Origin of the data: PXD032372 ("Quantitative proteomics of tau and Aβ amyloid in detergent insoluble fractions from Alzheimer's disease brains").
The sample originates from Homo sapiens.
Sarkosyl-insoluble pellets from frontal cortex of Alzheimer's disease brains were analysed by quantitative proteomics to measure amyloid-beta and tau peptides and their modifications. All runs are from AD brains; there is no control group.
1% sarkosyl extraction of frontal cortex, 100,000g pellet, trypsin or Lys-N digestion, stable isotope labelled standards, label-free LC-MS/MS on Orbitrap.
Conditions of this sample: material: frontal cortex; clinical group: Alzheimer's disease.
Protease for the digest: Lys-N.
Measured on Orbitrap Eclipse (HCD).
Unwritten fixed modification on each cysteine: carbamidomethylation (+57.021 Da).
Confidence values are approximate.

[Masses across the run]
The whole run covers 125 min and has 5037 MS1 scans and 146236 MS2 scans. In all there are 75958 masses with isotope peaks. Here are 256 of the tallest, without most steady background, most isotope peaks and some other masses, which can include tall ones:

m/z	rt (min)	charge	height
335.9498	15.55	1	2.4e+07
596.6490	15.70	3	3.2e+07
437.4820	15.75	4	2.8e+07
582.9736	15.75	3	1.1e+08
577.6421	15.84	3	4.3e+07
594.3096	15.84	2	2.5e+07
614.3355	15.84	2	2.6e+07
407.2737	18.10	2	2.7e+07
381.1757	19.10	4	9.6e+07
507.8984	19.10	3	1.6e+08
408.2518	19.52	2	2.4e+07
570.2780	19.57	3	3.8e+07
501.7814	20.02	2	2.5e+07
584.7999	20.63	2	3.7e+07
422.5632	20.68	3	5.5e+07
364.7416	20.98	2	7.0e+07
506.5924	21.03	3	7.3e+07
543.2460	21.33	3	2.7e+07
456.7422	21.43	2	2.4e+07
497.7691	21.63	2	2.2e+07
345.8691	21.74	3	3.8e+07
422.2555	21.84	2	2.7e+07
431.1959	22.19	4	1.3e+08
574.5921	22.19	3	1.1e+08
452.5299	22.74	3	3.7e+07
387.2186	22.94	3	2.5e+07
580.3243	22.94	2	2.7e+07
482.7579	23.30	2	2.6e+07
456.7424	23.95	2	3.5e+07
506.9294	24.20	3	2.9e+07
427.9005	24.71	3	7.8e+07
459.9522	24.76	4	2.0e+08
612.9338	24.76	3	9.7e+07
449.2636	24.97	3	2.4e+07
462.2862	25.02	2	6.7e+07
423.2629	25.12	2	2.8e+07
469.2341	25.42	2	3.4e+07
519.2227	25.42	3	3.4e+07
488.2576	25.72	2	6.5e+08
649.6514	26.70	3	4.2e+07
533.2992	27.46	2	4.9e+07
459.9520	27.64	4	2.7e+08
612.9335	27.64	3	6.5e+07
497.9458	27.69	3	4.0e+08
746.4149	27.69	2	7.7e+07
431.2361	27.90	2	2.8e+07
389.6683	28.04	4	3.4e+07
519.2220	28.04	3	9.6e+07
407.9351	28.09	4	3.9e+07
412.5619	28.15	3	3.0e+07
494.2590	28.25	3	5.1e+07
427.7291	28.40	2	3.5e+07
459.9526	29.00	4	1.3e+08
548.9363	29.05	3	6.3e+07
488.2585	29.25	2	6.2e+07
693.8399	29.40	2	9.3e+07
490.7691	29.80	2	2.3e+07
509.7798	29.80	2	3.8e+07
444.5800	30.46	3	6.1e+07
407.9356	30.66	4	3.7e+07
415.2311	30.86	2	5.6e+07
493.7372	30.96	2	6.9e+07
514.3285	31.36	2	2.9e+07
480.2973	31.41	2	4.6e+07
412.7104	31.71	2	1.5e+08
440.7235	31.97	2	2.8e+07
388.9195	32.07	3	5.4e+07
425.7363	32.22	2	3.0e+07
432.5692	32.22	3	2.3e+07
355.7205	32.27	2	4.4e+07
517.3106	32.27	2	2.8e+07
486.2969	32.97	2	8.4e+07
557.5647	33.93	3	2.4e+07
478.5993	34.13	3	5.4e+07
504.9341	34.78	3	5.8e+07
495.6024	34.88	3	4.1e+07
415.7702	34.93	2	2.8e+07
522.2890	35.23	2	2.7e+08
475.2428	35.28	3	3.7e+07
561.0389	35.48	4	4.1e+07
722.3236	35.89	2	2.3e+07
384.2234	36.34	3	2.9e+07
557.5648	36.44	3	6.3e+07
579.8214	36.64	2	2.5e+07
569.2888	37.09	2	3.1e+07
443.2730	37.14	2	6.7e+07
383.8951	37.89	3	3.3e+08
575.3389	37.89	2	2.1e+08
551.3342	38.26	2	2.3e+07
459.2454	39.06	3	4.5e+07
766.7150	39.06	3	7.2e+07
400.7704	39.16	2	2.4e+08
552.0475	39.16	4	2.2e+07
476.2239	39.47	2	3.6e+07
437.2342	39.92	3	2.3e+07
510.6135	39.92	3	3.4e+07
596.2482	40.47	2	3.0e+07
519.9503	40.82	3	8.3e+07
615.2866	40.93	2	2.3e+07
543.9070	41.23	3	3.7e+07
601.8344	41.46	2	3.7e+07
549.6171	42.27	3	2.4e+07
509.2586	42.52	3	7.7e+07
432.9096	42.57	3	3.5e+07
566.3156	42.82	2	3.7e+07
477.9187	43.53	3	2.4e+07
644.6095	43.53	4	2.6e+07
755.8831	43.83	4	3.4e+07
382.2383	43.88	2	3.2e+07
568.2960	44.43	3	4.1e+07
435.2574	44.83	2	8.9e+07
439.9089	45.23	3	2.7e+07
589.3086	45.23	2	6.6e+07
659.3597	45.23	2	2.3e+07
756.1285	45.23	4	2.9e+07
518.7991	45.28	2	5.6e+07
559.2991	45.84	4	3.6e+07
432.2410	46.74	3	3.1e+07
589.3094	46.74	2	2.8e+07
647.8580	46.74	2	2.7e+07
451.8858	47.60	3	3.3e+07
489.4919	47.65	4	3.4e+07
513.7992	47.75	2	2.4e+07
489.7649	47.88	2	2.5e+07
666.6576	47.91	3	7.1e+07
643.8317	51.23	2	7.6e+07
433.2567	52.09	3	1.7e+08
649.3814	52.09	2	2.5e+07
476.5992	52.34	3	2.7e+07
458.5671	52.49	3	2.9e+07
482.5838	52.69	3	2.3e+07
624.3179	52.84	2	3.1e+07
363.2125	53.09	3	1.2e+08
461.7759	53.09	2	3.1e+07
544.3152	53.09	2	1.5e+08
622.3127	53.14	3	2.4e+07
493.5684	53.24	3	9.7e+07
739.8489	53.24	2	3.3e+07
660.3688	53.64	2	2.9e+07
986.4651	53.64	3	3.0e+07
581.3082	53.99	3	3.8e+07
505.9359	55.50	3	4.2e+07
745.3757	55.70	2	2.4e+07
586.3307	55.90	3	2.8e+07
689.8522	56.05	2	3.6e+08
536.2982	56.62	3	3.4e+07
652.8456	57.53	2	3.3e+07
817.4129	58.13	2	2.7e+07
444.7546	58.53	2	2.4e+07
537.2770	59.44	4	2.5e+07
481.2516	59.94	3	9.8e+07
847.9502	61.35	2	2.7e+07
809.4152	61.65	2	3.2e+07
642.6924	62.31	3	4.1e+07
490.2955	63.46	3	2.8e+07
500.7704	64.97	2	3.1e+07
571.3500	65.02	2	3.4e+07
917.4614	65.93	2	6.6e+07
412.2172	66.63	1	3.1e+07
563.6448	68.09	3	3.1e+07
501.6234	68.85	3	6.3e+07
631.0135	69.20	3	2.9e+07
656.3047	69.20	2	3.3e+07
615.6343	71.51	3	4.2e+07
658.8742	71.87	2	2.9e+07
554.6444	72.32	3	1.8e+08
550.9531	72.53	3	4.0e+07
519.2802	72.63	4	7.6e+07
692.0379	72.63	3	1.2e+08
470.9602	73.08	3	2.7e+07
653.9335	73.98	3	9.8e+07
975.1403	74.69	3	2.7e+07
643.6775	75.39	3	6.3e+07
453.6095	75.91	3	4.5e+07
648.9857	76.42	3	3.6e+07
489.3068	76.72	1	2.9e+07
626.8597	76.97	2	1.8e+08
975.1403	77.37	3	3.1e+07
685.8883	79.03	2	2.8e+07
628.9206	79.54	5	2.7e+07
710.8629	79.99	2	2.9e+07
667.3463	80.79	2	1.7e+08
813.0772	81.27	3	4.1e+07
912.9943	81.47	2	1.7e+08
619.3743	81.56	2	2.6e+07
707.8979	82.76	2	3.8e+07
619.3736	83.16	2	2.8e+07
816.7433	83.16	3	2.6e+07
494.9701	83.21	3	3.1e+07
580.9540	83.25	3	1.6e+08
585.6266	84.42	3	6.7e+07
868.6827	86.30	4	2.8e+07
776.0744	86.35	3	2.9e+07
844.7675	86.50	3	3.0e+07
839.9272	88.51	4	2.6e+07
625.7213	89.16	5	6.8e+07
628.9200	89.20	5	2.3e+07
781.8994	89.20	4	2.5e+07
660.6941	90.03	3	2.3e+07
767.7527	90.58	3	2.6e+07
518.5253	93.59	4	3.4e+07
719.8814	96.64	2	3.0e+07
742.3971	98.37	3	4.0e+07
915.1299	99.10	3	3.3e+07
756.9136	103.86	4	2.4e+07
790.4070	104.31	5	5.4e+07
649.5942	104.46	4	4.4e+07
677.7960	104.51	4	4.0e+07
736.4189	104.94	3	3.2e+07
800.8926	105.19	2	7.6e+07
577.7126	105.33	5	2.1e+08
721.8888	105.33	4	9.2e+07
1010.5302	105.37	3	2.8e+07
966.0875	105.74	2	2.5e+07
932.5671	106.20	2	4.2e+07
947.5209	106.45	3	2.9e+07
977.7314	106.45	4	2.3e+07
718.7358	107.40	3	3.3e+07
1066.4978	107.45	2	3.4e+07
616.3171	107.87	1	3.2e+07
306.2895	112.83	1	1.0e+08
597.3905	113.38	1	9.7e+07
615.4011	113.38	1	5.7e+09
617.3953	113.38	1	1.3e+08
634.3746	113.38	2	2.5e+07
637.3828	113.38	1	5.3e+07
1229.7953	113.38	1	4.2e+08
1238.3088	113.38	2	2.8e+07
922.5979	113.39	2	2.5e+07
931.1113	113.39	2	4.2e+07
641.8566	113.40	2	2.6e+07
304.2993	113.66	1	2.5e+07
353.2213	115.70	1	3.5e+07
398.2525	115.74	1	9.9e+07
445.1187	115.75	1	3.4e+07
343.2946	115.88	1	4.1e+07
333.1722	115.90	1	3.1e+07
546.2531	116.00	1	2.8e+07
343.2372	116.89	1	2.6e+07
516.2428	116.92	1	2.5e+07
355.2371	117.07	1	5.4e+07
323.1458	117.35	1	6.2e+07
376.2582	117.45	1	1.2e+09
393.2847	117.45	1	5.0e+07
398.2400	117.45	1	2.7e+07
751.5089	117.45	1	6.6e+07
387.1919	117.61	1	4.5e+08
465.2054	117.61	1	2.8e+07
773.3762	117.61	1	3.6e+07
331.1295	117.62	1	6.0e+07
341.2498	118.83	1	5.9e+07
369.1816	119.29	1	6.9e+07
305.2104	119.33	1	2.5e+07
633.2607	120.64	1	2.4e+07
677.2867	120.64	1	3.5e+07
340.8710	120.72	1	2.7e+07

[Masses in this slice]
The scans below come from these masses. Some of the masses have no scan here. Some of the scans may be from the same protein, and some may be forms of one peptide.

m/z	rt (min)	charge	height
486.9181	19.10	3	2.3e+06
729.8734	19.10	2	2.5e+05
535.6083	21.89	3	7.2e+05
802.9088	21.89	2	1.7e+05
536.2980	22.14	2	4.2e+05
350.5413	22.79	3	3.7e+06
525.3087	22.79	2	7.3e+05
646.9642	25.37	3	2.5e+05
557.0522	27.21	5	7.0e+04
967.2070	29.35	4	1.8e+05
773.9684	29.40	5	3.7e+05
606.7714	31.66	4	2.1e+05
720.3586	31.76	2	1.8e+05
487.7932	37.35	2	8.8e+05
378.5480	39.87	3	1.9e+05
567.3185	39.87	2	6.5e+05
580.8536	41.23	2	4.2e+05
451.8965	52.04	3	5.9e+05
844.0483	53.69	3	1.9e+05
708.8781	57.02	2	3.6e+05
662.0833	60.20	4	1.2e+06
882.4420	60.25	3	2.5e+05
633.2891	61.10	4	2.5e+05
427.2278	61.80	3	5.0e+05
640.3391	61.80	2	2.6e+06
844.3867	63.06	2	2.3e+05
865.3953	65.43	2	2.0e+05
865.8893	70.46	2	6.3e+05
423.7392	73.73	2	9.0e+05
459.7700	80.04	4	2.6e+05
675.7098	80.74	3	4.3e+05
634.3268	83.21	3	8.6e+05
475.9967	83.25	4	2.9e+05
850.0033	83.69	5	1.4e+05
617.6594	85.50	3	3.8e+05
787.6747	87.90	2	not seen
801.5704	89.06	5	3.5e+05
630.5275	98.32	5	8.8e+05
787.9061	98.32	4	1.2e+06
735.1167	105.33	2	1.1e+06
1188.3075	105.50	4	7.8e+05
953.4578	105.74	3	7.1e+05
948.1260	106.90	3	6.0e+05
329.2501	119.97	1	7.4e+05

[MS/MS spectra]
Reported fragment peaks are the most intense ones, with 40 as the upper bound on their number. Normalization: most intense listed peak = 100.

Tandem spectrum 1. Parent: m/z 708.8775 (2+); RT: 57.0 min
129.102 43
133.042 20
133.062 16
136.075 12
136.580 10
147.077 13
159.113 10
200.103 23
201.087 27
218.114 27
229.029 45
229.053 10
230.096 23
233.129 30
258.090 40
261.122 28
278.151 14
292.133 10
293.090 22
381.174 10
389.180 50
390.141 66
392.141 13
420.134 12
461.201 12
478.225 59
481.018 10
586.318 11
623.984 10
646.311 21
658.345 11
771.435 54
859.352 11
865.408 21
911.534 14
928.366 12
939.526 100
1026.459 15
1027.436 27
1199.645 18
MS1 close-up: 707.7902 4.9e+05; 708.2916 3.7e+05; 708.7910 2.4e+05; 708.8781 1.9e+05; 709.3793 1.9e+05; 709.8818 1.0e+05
Top hit: KASISGGGLPAPYQA
P(correct): 90%
Identified fragments: y2 (218.114), y3 (381.174), y4 (478.225), y6 (646.311), b8 (658.345), b9 (771.435), b11 (939.526), b13 (1199.645), y2-18 (200.103), y2-17 (201.087), y4-17 (461.201), internal PYQ (389.180), imm Y (136.075)

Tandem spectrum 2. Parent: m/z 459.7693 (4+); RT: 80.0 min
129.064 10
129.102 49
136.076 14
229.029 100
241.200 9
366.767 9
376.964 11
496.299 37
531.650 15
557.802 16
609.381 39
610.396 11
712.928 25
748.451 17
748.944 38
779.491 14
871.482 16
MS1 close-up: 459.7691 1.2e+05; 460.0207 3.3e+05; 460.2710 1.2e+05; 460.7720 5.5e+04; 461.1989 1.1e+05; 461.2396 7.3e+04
Top hit: KDPASFRAAIGLLARHL
P(correct): 90%
Identified fragments: y4 (496.299), y5 (609.381), y7 (779.491), y13^2+ (712.928), y14^2+ (748.451), y15^3+ (531.650), b11^2+ (557.802)

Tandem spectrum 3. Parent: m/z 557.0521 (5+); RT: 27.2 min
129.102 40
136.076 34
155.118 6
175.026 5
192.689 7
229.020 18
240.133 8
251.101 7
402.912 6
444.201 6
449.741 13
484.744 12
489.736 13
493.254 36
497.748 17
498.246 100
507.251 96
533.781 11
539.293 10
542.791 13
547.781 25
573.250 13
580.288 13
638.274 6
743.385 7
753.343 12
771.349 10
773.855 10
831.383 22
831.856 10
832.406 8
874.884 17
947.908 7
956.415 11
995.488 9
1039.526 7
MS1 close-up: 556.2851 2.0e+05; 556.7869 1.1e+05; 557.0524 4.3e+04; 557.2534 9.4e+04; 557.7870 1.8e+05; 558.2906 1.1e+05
Top hit: KEGEEPTVYSDEEEPKDESARKND
P(correct): 90%
Identified fragments: y10^2+ (580.288), y13^2+ (773.855), y15^2+ (874.884), y16^2+ (956.415), b4 (444.201), b5 (573.250), b7 (771.349), y16-17^2+ (947.908), b2-18 (240.133), b7-18 (753.343), imm Y (136.076)

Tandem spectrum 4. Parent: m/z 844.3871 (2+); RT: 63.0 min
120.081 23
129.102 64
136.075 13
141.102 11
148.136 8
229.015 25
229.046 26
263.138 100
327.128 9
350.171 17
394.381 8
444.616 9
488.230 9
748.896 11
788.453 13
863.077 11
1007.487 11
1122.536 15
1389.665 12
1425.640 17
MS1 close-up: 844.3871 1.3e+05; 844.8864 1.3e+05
Top hit: KGISCM[Oxidation]NTTLSESPF
P(correct): 60%
Identified fragments: y2 (263.138), y3 (350.171), b10 (1122.536), b13 (1425.640), imm F (120.081)

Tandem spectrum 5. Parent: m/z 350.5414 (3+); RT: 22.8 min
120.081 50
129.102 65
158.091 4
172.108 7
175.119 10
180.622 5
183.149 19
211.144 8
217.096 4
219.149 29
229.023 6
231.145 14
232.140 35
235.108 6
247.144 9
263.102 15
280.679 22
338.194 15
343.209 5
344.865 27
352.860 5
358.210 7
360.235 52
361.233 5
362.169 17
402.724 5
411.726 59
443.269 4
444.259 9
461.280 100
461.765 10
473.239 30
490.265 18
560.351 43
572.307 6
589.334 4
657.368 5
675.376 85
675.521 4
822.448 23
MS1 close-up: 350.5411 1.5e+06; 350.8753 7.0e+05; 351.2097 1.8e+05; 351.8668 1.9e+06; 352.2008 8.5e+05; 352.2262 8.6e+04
Top hit: KVFDVTKGR
P(correct): 99%
Identified fragments: y1 (175.119), y2 (232.140), y3 (360.235), y3^2+ (180.622), y4 (461.280), y4^2+ (231.145), y5 (560.351), y5^2+ (280.679), y6 (675.376), y6^2+ (338.194), y7 (822.448), y7^2+ (411.726), b4 (490.265), b5 (589.334), y1-17 (158.091), y3-17 (343.209), y3-17^2+ (172.108), y4-18 (443.269), y4-17 (444.259), y6-18 (657.368), y7-18^2+ (402.724), b2-17 (211.144), b3-17 (358.210), b4-17 (473.239), b5-17 (572.307), precursor-17^3+ (344.865), internal VF-28 (219.149), internal FD-28 (235.108), internal VF (247.144), internal FD (263.102), internal VFD (362.169), imm F (120.081)

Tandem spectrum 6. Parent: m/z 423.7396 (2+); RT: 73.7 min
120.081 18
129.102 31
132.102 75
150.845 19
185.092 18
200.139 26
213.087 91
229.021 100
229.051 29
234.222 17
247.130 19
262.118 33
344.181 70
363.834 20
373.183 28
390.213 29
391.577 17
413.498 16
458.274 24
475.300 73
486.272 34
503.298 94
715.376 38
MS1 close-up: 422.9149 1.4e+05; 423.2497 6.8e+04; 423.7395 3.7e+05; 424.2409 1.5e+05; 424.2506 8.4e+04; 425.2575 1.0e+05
Top hit: KFNIPDL
P(correct): 95%
Identified fragments: y1 (132.102), y2 (247.130), y3 (344.181), b3 (390.213), b4 (503.298), b6 (715.376), b3-17 (373.183), b4-17 (486.272), a4 (475.300), internal PD-28 (185.092), internal PD (213.087), internal FN (262.118), imm F (120.081)

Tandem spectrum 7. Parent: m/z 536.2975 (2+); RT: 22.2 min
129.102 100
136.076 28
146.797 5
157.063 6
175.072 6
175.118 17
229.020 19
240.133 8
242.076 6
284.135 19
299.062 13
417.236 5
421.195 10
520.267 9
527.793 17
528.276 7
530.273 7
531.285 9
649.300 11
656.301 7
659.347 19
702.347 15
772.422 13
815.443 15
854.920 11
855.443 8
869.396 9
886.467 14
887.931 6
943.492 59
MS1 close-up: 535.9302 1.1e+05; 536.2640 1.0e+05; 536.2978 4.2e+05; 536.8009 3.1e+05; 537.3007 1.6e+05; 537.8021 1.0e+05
Top hit: KGNLQNLER
P(correct): 99%
Identified fragments: y1 (175.118), y4 (531.285), y5 (659.347), y6 (772.422), y7 (886.467), y8 (943.492)

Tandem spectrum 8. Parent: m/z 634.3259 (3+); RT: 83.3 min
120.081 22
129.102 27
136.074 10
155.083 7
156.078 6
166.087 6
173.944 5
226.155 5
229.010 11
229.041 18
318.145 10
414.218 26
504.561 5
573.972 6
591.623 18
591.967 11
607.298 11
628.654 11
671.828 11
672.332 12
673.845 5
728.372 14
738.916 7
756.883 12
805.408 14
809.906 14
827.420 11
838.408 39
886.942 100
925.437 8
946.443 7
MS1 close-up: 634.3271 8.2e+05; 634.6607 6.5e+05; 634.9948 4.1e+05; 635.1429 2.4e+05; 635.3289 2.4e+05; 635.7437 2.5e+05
Top hit: KPGYLEATVDWFRRY
P(correct): 99%
Identified fragments: y5 (827.420), y5^2+ (414.218), y9^2+ (607.298), y10^2+ (671.828), y11^2+ (728.372), y12^2+ (809.906), y13^2+ (838.408), y14^2+ (886.942), b2 (226.155), y6-17 (925.437), precursor-17^3+ (628.654), internal PG (155.083), internal PGY (318.145), imm F (120.081), imm Y (136.074), y10^2+ 13C (672.332)

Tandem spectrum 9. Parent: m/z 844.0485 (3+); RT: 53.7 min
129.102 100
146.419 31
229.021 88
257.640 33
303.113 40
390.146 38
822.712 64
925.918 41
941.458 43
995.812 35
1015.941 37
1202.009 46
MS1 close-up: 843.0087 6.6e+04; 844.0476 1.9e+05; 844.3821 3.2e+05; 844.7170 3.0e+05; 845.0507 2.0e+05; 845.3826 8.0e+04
Top hit: KEELYQNLTREQADYCVSHM[Oxidation]
P(correct): 60%
Identified fragments: y2 (303.113), y3 (390.146), y16^2+ (1015.941), b15^2+ (941.458), precursor-64^3+ (822.712)

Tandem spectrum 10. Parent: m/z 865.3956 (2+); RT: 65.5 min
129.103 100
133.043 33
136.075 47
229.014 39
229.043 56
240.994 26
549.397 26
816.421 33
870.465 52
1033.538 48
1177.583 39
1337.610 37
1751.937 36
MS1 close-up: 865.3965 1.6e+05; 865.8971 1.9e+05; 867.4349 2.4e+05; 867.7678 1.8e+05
Top hit: KASLNGADIYSGCCTL
P(correct): 90%
Identified fragments: b9 (870.465), b10 (1033.538), b12 (1177.583), b13 (1337.610), imm C(cam) (133.043), imm Y (136.075)

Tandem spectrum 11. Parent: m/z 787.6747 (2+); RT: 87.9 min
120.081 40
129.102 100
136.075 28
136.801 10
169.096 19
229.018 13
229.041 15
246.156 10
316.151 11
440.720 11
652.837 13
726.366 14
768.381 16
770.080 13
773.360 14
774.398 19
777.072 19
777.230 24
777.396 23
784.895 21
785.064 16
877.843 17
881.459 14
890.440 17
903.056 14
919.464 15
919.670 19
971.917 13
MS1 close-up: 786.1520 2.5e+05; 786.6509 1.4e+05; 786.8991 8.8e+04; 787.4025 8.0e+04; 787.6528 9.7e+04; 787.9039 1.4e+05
Top hit: unidentified

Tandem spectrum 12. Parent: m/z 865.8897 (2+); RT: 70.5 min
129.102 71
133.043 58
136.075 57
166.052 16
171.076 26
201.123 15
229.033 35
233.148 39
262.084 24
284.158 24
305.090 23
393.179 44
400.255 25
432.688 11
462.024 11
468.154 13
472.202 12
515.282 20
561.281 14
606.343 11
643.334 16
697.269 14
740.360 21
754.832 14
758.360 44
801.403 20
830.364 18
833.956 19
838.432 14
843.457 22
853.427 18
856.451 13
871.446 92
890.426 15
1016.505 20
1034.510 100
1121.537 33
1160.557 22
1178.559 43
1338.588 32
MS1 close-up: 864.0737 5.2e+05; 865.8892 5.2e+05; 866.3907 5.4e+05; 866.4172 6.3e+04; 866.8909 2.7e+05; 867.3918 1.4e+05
Relative to scan 10, this peptide measures about 0.99 Da heavier. Shifted by that mass: scan 10's b9 to 871.446, b10 to 1034.510, b12 to 1178.559, b13 to 1338.588.
Top hit: KASLN[Deamidated]GADIYSGCCTL
P(correct): 98%
Identified fragments: y2 (233.148), y3 (393.179), y6 (697.269), b4 (400.255), b5 (515.282), b7 (643.334), b8 (758.360), b9 (871.446), b10 (1034.510), b11 (1121.537), b11^2+ (561.281), b12 (1178.559), b13 (1338.588), b8-18 (740.360), b9-18 (853.427), b10-18 (1016.505), b12-18 (1160.557), a9 (843.457), internal SL (201.123), internal CT (262.084), internal SGC (305.090), internal YSGC (468.154), imm C(cam) (133.043), imm Y (136.075)

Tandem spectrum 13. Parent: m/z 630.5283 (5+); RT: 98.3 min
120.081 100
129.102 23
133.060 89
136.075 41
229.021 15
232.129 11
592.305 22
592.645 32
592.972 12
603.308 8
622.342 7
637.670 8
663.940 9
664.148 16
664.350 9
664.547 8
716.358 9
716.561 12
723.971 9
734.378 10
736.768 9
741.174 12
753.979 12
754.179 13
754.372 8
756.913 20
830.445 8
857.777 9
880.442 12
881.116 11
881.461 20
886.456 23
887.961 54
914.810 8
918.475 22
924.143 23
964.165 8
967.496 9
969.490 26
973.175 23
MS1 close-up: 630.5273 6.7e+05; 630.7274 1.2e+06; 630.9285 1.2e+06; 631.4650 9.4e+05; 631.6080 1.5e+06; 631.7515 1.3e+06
Top hit: KPYVDGKGRELPTAFDYVEFTRSLFVN
P(correct): 90%
Identified fragments: y1 (133.060), y2 (232.129), b5 (603.308), b11^2+ (622.342), b14^2+ (756.913), b15^2+ (830.445), b16^2+ (887.961), b16^3+ (592.305), b17^2+ (969.490), b23^3+ (886.456), b24^3+ (924.143), b25^3+ (973.175), imm F (120.081), imm Y (136.075), b16^3+ 13C (592.645)

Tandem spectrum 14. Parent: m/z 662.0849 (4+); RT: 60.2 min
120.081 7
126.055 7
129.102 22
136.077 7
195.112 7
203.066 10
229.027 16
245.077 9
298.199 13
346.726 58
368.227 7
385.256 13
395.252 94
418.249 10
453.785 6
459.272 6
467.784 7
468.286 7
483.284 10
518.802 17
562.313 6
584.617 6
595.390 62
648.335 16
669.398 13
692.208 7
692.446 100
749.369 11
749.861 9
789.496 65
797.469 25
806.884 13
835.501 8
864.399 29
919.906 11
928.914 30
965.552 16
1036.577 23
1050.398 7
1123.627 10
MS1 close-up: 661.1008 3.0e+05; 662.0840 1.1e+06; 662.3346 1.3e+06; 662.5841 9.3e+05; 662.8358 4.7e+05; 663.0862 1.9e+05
Top hit: KIVRGDQPAASGDSDDDEPPPLPRL
P(correct): 99%
Identified fragments: y3 (385.256), y5 (595.390), y5^2+ (298.199), y6 (692.446), y6^2+ (346.726), y7 (789.496), y7^2+ (395.252), b6 (669.398), b7 (797.469), b9 (965.552), b9^2+ (483.284), b10 (1036.577), b10^2+ (518.802), b11 (1123.627), b11^2+ (562.313), b13^2+ (648.335), b15^2+ (749.369), b16^2+ (806.884), b17^2+ (864.399), b18^2+ (928.914), y3-17 (368.227), b18-18^2+ (919.906), internal PP (195.112), internal DS (203.066), internal DE (245.077)

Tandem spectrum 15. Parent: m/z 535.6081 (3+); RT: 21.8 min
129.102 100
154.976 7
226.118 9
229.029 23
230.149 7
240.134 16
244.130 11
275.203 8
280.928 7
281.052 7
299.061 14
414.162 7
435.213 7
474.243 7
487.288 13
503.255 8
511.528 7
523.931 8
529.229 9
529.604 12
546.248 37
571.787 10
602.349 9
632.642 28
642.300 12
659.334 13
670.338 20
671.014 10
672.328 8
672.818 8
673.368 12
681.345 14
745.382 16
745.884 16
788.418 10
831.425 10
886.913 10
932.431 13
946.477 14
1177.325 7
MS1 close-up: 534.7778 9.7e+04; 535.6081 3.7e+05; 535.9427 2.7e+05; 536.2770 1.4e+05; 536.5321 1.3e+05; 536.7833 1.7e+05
Top hit: KDSSQLGTDATKEKP
P(correct): 99%
Identified fragments: y5 (602.349), y7 (788.418), y9 (946.477), y13^2+ (681.345), b2 (244.130), b5 (546.248), b6 (659.334), b9 (932.431), b14^2+ (745.382), b2-18 (226.118), b5-17 (529.229), b6-17 (642.300), b13-18^2+ (672.328), b13-17^2+ (672.818), precursor-18^3+ (529.604), internal TKEK (487.288), b14^2+ 13C (745.884)

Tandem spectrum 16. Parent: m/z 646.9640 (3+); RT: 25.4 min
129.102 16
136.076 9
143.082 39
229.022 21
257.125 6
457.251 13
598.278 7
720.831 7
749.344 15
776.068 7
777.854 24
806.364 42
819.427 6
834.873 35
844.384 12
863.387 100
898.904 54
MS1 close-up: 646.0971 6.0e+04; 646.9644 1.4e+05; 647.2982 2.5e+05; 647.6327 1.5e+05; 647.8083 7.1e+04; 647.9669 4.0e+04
Top hit: AAAGGGGGGGRYYGGGSEGGRAP
P(correct): 90%
Identified fragments: y5 (457.251), y10 (844.384), y15^2+ (720.831), y16^2+ (749.344), y17^2+ (777.854), y18^2+ (806.364), y19^2+ (834.873), y20^2+ (863.387), y21^2+ (898.904), b2 (143.082), internal AAGG (257.125), imm Y (136.076)

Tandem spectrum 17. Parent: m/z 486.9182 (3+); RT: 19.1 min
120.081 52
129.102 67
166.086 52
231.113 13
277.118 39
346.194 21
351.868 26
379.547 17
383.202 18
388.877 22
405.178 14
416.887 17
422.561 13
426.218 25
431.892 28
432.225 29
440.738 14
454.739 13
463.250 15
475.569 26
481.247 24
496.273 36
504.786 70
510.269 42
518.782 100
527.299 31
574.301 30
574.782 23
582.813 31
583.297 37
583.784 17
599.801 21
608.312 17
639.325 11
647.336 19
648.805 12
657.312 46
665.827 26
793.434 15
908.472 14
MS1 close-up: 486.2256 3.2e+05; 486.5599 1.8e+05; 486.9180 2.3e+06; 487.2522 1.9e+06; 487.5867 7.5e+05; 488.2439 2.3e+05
Top hit: KDKSGRLNHQEF
P(correct): 90%
Identified fragments: y1 (166.086), y10^2+ (608.312), y11^2+ (665.827), b9^2+ (518.782), b10^2+ (582.813), b11^2+ (647.336), y2-18 (277.118), y3-18 (405.178), y10-17^2+ (599.801), y11-17^2+ (657.312), b9-17^2+ (510.269), b10-17^2+ (574.301), precursor-17^3+ (481.247), imm F (120.081)

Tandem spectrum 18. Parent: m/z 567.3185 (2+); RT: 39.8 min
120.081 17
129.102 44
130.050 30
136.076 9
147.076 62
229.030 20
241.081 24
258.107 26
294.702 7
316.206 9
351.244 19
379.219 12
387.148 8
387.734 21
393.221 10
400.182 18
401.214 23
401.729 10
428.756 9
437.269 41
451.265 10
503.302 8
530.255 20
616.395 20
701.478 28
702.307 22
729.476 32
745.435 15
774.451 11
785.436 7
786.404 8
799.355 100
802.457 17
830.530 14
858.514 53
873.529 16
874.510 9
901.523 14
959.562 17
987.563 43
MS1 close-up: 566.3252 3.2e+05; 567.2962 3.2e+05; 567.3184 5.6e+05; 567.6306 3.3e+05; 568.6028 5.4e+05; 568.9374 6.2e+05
Top hit: KRAFLIEEQ
P(correct): 99%
Identified fragments: y1 (147.076), b4 (503.302), b5 (616.395), b6 (729.476), b7 (858.514), b8 (987.563), y1-17 (130.050), y2-18 (258.107), y3-18 (387.148), a6 (701.478), a8 (959.562), imm F (120.081)

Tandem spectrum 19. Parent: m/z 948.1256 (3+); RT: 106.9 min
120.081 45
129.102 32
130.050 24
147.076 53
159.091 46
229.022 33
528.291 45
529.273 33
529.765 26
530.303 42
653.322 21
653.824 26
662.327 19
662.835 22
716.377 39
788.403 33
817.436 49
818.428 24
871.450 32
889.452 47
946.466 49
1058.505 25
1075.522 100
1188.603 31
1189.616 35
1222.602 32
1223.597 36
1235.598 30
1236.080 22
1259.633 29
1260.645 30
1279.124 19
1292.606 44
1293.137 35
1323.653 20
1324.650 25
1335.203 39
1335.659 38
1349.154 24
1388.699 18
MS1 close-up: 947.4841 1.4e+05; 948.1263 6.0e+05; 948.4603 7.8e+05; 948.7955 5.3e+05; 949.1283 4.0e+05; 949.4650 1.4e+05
Top hit: RVASNPYTWFTMEALEETWRNLQ
P(correct): 99%
Identified fragments: y1 (147.076), y4 (530.303), y5 (716.377), y6 (817.436), y7 (946.466), y9 (1188.603), y10 (1259.633), y11 (1388.699), b5 (528.291), b7 (788.403), b8 (889.452), b9 (1075.522), b10 (1222.602), b11 (1323.653), b11^2+ (662.327), y1-17 (130.050), b2-17^2+ (120.081), b8-18 (871.450), b9-17 (1058.505), b9-18^2+ (529.273), b9-17^2+ (529.765), b11-18^2+ (653.322), b11-17^2+ (653.824), imm W (159.091), b11^2+ 13C (662.835), y9 13C (1189.616), b10 13C (1223.597), y10 13C (1260.645), b11 13C (1324.650)

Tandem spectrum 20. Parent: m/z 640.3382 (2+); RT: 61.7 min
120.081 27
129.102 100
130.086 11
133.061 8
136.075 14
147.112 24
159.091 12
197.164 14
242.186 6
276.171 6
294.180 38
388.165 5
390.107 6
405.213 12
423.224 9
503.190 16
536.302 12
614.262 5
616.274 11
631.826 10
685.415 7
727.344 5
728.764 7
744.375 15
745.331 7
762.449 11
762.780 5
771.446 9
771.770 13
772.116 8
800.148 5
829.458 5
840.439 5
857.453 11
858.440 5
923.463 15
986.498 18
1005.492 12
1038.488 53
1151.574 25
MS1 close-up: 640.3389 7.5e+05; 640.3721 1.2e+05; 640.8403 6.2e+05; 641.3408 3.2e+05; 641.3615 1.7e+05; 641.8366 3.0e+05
Top hit: KIDCNLLEFK
P(correct): 99%
Identified fragments: y1 (147.112), y2 (294.180), y3 (423.224), y4 (536.302), y7 (923.463), y8 (1038.488), y9 (1151.574), b2 (242.186), b6 (744.375), b7 (857.453), b8 (986.498), y1-18 (129.102), y1-17 (130.086), y2-18 (276.171), y3-18 (405.213), b5-17 (614.262), b6-17 (727.344), b7-17 (840.439), a7 (829.458), precursor-17^2+ (631.826), internal CNL (388.165), internal DCN (390.107), internal IDCN (503.190), imm F (120.081)

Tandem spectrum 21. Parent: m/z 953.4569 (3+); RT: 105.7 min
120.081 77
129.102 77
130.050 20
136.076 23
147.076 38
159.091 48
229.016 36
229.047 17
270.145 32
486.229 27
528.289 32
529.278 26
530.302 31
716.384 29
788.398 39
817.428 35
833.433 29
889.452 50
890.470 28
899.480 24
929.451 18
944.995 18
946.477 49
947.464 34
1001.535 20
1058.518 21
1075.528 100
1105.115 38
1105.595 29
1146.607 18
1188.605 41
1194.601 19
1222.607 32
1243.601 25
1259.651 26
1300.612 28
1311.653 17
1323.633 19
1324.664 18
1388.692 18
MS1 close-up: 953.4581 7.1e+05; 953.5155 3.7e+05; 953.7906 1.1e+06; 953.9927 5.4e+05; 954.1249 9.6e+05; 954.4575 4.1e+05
Compared with scan 19, this peptide measures about 15.99 Da heavier. The peaks in common include scan 19's y1, y4, y5, y6, y7, y9, y10 and y11.
Top hit: RVASNPYTWFTM[Oxidation]EALEETWRNLQ
P(correct): 99%
Identified fragments: y1 (147.076), y4 (530.302), y5 (716.384), y6 (817.428), y7 (946.477), y9 (1188.605), y10 (1259.651), y11 (1388.692), b5 (528.289), b7 (788.398), b8 (889.452), b9 (1075.528), b10 (1222.607), b11 (1323.633), y1-17 (130.050), y7-17 (929.451), b2-17^2+ (120.081), b9-17 (1058.518), a10 (1194.601), precursor-18^3+ (947.464), imm Y (136.076), imm W (159.091)

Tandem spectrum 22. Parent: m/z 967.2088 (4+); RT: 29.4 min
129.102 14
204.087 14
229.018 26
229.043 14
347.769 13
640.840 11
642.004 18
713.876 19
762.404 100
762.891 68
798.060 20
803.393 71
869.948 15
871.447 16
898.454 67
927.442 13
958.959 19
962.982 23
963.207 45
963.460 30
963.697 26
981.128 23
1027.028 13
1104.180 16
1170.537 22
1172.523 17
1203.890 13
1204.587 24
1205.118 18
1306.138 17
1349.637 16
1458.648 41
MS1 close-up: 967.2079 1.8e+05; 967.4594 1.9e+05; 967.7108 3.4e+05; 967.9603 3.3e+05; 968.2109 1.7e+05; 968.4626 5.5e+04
Top hit: KEVAENQQNQSSDPEEEKGSQPPPAAESQSSLRRQ
P(correct): 90%
Identified fragments: y13^2+ (713.876), y14^2+ (762.404), y16^2+ (869.948), y17^2+ (898.454), y18^3+ (642.004), y19^2+ (1027.028), y22^2+ (1204.587), y22^3+ (803.393), y32^3+ (1170.537), b8 (927.442), b13 (1458.648)

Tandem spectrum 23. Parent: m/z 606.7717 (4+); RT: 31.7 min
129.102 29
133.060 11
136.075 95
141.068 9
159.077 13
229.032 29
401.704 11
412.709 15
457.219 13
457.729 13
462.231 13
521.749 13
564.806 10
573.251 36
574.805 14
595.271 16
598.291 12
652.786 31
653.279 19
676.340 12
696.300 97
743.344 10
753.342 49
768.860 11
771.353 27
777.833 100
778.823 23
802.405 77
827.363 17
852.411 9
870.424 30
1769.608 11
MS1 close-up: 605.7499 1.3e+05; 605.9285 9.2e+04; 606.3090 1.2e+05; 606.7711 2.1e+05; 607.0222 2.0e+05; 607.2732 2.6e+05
Against scan 3, the neutral mass is about 357.17 Da lighter. The peaks in common include scan 3's b5 and b7. Shifted by that mass, divided by the ion's charge: scan 3's y10^2+ to 401.704 (y7^2+ here), y13^2+ to 595.271 (y10^2+ here), y15^2+ to 696.300 (y12^2+ here), y16^2+ to 777.833 (y13^2+ here).
Top hit: KEGEEPTVYSDEEEPKDESAR
P(correct): 90%
Identified fragments: y4 (462.231), y7 (802.405), y7^2+ (401.704), y10^2+ (595.271), y11^2+ (652.786), y12^2+ (696.300), y13^2+ (777.833), y14^2+ (827.363), b5 (573.251), b7 (771.353), b8 (870.424), y8-18^2+ (457.219), y9-18^2+ (521.749), b6-17 (653.279), b7-18 (753.342), b8-18 (852.411), internal SA (159.077), imm Y (136.075)

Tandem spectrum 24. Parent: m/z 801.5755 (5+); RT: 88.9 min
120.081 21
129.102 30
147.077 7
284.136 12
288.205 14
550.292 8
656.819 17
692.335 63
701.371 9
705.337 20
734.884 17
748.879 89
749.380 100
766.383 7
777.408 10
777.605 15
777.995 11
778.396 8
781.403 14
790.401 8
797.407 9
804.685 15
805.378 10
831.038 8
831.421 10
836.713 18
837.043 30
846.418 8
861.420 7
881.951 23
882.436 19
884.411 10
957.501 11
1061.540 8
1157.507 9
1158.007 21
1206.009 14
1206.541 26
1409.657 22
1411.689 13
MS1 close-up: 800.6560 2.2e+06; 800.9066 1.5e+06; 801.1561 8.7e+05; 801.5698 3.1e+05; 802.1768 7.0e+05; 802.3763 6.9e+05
Top hit: KCDPDAARAIVDALPPPCESACTVPTDVDKWFHHQ
P(correct): 90%
Identified fragments: y1 (147.077), y2 (284.136), y6 (882.436), y11 (1409.657), y11^2+ (705.337), y13^2+ (805.378), y19^2+ (1157.507), y21^3+ (836.713), b12^2+ (656.819), b13^2+ (692.335), b14^2+ (748.879), b15^2+ (797.407), imm F (120.081), b14^2+ 13C (749.380), y21^3+ 13C (837.043), y19^2+ 13C (1158.007)

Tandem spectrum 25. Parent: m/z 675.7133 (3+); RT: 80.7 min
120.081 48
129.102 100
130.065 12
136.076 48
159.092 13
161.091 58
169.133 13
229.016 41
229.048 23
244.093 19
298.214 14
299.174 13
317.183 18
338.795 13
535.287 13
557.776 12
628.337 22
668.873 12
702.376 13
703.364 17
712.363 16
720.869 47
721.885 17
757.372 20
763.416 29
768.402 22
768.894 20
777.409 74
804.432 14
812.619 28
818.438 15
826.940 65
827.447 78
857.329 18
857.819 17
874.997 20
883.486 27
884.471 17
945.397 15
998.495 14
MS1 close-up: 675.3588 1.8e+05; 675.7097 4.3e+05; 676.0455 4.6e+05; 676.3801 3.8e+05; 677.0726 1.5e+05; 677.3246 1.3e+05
Top hit: KTSPVDEKALQDQLVLVAA
P(correct): 99%
Identified fragments: y2 (161.091), b3 (317.183), b3^2+ (159.092), b6 (628.337), b7 (757.372), b10^2+ (535.287), b13^2+ (720.869), b14^2+ (777.409), b15^2+ (826.940), b16^2+ (883.486), b3-18 (299.174), b13-17^2+ (712.363), b14-18^2+ (768.402), b14-17^2+ (768.894), b15-17^2+ (818.438), internal QD (244.093), b15^2+ 13C (827.447)

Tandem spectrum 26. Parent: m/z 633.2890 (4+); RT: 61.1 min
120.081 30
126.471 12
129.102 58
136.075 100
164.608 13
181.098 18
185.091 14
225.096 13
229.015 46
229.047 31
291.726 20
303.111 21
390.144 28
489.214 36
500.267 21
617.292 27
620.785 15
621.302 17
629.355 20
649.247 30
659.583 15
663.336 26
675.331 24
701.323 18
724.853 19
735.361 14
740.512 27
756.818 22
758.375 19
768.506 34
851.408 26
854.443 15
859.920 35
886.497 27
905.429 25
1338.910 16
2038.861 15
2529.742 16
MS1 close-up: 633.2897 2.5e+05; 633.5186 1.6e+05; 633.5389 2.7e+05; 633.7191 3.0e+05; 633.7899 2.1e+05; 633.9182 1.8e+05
Top hit: KEELYQNLTREQADYCVSHM[Oxidation]
P(correct): 90%
Identified fragments: y2 (303.111), y3 (390.144), y4 (489.214), y5 (649.247), y12^2+ (756.818), b4 (500.267), b5 (663.336), b7 (905.429), b14^2+ (859.920), b3-18^2+ (185.091), b12-17^2+ (758.375), b14-17^2+ (851.408), precursor-64^4+ (617.292), imm Y (136.075)

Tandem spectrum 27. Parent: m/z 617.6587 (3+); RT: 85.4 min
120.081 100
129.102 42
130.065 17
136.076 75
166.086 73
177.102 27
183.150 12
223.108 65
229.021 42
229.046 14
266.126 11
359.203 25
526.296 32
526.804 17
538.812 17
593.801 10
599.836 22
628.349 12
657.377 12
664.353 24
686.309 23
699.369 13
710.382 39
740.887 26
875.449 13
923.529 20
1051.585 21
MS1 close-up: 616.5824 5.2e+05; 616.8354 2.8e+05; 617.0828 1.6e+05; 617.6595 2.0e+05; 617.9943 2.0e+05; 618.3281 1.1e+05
Top hit: KVRPAELEQFESTIGF
P(correct): 90%
Identified fragments: y1 (166.086), y2 (223.108), b8 (923.529), b9 (1051.585), b9^2+ (526.296), b10^2+ (599.836), b11^2+ (664.353), imm F (120.081)

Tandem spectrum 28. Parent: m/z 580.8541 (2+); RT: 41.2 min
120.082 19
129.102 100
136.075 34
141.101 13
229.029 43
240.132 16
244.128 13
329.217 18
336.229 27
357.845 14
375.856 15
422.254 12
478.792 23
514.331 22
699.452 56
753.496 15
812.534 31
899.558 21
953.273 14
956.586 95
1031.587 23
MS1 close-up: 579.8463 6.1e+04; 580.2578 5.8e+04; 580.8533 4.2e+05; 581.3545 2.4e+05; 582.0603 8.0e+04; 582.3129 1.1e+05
Top hit: KRSTLIISGVS
P(correct): 90%
Identified fragments: b6 (699.452), b7 (812.534), b8 (899.558), b9 (956.586), b9^2+ (478.792), y3-18 (244.128)

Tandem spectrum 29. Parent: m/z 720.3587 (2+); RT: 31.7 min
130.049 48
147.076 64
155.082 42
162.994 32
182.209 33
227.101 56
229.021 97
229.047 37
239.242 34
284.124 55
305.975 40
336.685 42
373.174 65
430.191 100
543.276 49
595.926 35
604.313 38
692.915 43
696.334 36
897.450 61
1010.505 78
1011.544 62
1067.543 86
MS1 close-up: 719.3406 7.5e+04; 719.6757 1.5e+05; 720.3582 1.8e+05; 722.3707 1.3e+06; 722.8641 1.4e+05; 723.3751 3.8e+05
Top hit: KGAEPSQQALGPEQ
P(correct): 90%
Identified fragments: y1 (147.076), y3 (373.174), y4 (430.191), y5 (543.276), b9 (897.450), b11 (1067.543), y1-17 (130.049), internal GPE (284.124)

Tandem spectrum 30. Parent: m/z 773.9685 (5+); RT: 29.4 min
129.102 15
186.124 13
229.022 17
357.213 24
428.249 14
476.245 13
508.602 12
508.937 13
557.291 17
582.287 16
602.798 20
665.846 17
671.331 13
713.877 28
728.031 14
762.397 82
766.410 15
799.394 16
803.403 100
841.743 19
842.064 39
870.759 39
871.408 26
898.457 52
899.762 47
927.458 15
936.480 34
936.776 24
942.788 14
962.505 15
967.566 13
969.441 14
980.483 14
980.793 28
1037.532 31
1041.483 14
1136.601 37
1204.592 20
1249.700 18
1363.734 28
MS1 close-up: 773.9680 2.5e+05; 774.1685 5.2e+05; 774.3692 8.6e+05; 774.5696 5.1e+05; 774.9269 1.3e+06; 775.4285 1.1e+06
The same neutral mass as scan 22, in a different charge state and at about the same time. Recurring here: that scan's b8, y13^2+, y14^2+, y17^2+, y22^2+ and y22^3+.
Top hit: KEVAENQQNQSSDPEEEKGSQPPPAAESQSSLRRQ
P(correct): 90%
Identified fragments: y13^2+ (713.877), y13^3+ (476.245), y14^2+ (762.397), y14^3+ (508.602), y17^2+ (898.457), y18^2+ (962.505), y20^3+ (728.031), y22^2+ (1204.592), y22^3+ (803.403), y23^3+ (841.743), y24^3+ (870.759), y25^3+ (899.762), b3 (357.213), b4 (428.249), b5 (557.291), b6 (671.331), b7 (799.394), b8 (927.458), b9 (1041.483), internal KG (186.124), y14^3+ 13C (508.937)

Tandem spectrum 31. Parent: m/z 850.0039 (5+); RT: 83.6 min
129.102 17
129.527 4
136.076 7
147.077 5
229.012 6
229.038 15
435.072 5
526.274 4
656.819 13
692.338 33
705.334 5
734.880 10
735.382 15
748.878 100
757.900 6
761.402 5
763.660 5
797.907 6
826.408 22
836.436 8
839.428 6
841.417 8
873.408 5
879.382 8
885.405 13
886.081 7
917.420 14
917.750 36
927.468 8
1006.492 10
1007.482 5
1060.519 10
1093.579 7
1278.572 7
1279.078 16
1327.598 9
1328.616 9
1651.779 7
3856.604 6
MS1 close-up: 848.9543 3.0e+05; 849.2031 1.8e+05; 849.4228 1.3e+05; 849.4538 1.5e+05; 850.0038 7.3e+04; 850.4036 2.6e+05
Relative to scan 24, this peptide measures about 242.14 Da heavier. Shared peaks include scan 24's b12^2+, b13^2+ and b14^2+. Moved by the same mass, divided by the ion's charge: scan 24's y2 to 526.274 (y4 here), y11^2+ to 826.408 (y13^2+ here), y19^2+ to 1278.572 (y21^2+ here), y21^3+ to 917.420 (y23^3+ here).
Top hit: KCDPDAARAIVDALPPPCESACTVPTDVDKWFHHQKN
P(correct): 60%
Identified fragments: y4 (526.274), y13^2+ (826.408), y21^2+ (1278.572), y23^3+ (917.420), b12^2+ (656.819), b13^2+ (692.338), b14^2+ (748.878), y23^3+ 13C (917.750), y21^2+ 13C (1279.078)

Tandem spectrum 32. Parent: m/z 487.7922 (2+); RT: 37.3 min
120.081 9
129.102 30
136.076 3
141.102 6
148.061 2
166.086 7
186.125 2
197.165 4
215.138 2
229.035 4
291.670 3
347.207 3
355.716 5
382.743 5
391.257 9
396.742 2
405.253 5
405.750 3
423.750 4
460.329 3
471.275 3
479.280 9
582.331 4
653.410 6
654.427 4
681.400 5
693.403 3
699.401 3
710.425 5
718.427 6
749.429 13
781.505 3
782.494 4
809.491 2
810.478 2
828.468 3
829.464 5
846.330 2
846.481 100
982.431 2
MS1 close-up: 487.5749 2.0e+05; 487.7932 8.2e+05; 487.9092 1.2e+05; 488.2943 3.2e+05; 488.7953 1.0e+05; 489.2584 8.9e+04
Top hit: KPTRLNVF
P(correct): 99%
Identified fragments: y1 (166.086), y6 (749.429), y7 (846.481), y7^2+ (423.750), b6 (710.425), b6^2+ (355.716), b7 (809.491), b7^2+ (405.253), y7-18 (828.468), y7-17 (829.464), b6-17 (693.403), b6-17^2+ (347.207), b7-17^2+ (396.742), a7 (781.505), precursor-17^2+ (479.280), internal PTRLN (582.331), internal PTRLNV (681.400), imm F (120.081)

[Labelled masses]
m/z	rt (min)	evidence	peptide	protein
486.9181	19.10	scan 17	KDKSGRLNHQEF	SPTAN1
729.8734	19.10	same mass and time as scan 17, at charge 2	KDKSGRLNHQEF	SPTAN1
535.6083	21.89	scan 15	KDSSQLGTDATKEKP	EPB41L2
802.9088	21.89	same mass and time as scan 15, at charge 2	KDSSQLGTDATKEKP	EPB41L2
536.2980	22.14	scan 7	KGNLQNLER	ATP6V1C1
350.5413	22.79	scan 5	KVFDVTKGR	PGRMC1
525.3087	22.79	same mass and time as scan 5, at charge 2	KVFDVTKGR	PGRMC1
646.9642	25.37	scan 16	AAAGGGGGGGRYYGGGSEGGRAP	HNRNPL
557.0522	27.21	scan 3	KEGEEPTVYSDEEEPKDESARKND	PGRMC1
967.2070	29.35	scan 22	KEVAENQQNQSSDPEEEKGSQPPPAAESQSSLRRQ	EPB41L2
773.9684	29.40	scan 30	KEVAENQQNQSSDPEEEKGSQPPPAAESQSSLRRQ	EPB41L2
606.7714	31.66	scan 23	KEGEEPTVYSDEEEPKDESAR	PGRMC1
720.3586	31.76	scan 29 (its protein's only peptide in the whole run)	KGAEPSQQALGPEQ	RIMS1 (rests on one peptide)
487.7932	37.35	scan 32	KPTRLNVF	HNRNPL
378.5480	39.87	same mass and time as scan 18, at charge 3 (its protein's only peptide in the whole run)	KRAFLIEEQ	RPL34 (rests on one peptide)
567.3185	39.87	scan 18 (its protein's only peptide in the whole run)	KRAFLIEEQ	RPL34 (rests on one peptide)
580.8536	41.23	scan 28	KRSTLIISGVS	C2CD2L
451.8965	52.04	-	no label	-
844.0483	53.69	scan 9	KEELYQNLTREQADYCVSHM[Oxidation] (uncertain)	SPTAN1, if the peptide is right
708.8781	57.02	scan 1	KASISGGGLPAPYQA	CA4
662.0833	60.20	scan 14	KIVRGDQPAASGDSDDDEPPPLPRL	PGRMC1
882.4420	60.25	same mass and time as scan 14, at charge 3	KIVRGDQPAASGDSDDDEPPPLPRL	PGRMC1
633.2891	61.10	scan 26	KEELYQNLTREQADYCVSHM[Oxidation]	SPTAN1
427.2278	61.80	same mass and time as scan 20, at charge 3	KIDCNLLEFK	ATP6V1C1
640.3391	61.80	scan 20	KIDCNLLEFK	ATP6V1C1
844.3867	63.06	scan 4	KGISCM[Oxidation]NTTLSESPF (uncertain)	PPA1, if the peptide is right
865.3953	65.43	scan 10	KASLNGADIYSGCCTL	HNRNPL
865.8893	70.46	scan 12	KASLN[Deamidated]GADIYSGCCTL	HNRNPL
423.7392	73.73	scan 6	KFNIPDL	ATP6V1C1
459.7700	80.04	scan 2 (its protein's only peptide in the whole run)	KDPASFRAAIGLLARHL	APRT (rests on one peptide)
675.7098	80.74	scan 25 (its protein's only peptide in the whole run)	KTSPVDEKALQDQLVLVAA	AGT (rests on one peptide)
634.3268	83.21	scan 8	KPGYLEATVDWFRRY	PPA1
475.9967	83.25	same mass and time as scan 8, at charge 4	KPGYLEATVDWFRRY	PPA1
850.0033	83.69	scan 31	KCDPDAARAIVDALPPPCESACTVPTDVDKWFHHQKN (uncertain)	PPA1, if the peptide is right
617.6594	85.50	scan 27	KVRPAELEQFESTIGF	EPB41L2
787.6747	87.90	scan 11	no label	-
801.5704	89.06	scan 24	KCDPDAARAIVDALPPPCESACTVPTDVDKWFHHQ	PPA1
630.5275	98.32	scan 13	KPYVDGKGRELPTAFDYVEFTRSLFVN	SPTAN1
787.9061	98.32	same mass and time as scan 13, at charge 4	KPYVDGKGRELPTAFDYVEFTRSLFVN	SPTAN1
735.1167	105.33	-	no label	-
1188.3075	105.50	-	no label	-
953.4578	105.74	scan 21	RVASNPYTWFTM[Oxidation]EALEETWRNLQ	SPTAN1
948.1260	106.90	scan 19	RVASNPYTWFTMEALEETWRNLQ	SPTAN1
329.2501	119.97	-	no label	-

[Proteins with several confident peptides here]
- Scans 3, 5, 14 and 23: 4 peptides of Membrane-associated progesterone receptor component 1 (PGRMC1, O00264). These scans cover residues 44-68, 96-104 and 172-195 of its 195 residues.
- Scans 6, 7 and 20: 3 peptides of V-type proton ATPase subunit C 1 (ATP6V1C1, P21283). These scans cover residues 37-43, 147-155 and 373-382 of its 382 residues.
- Scans 8 and 24: 2 peptides of Inorganic pyrophosphatase (PPA1, Q15181). These scans cover residues 179-193 and 253-287 of its 289 residues. Scans 4 and 31 may belong here too.
- Scans 10, 12, 16 and 32: 3 peptides of Heterogeneous nuclear ribonucleoprotein L (HNRNPL, P14866). These scans cover residues 36-58, 248-263 and 269-276 of its 589 residues.
- Scans 13, 17, 19, 21 and 26: 4 peptides of Spectrin alpha chain, non-erythrocytic 1 (SPTAN1, Q13813). These scans cover residues 2161-2183, 2337-2348 and 2426-2472 of its 2472 residues. Scan 9 may belong here too.
- Scans 15, 22, 27 and 30: 3 peptides of Band 4.1-like protein 2 (EPB41L2, O43491). These scans cover residues 13-62 and 458-473 of its 1005 residues.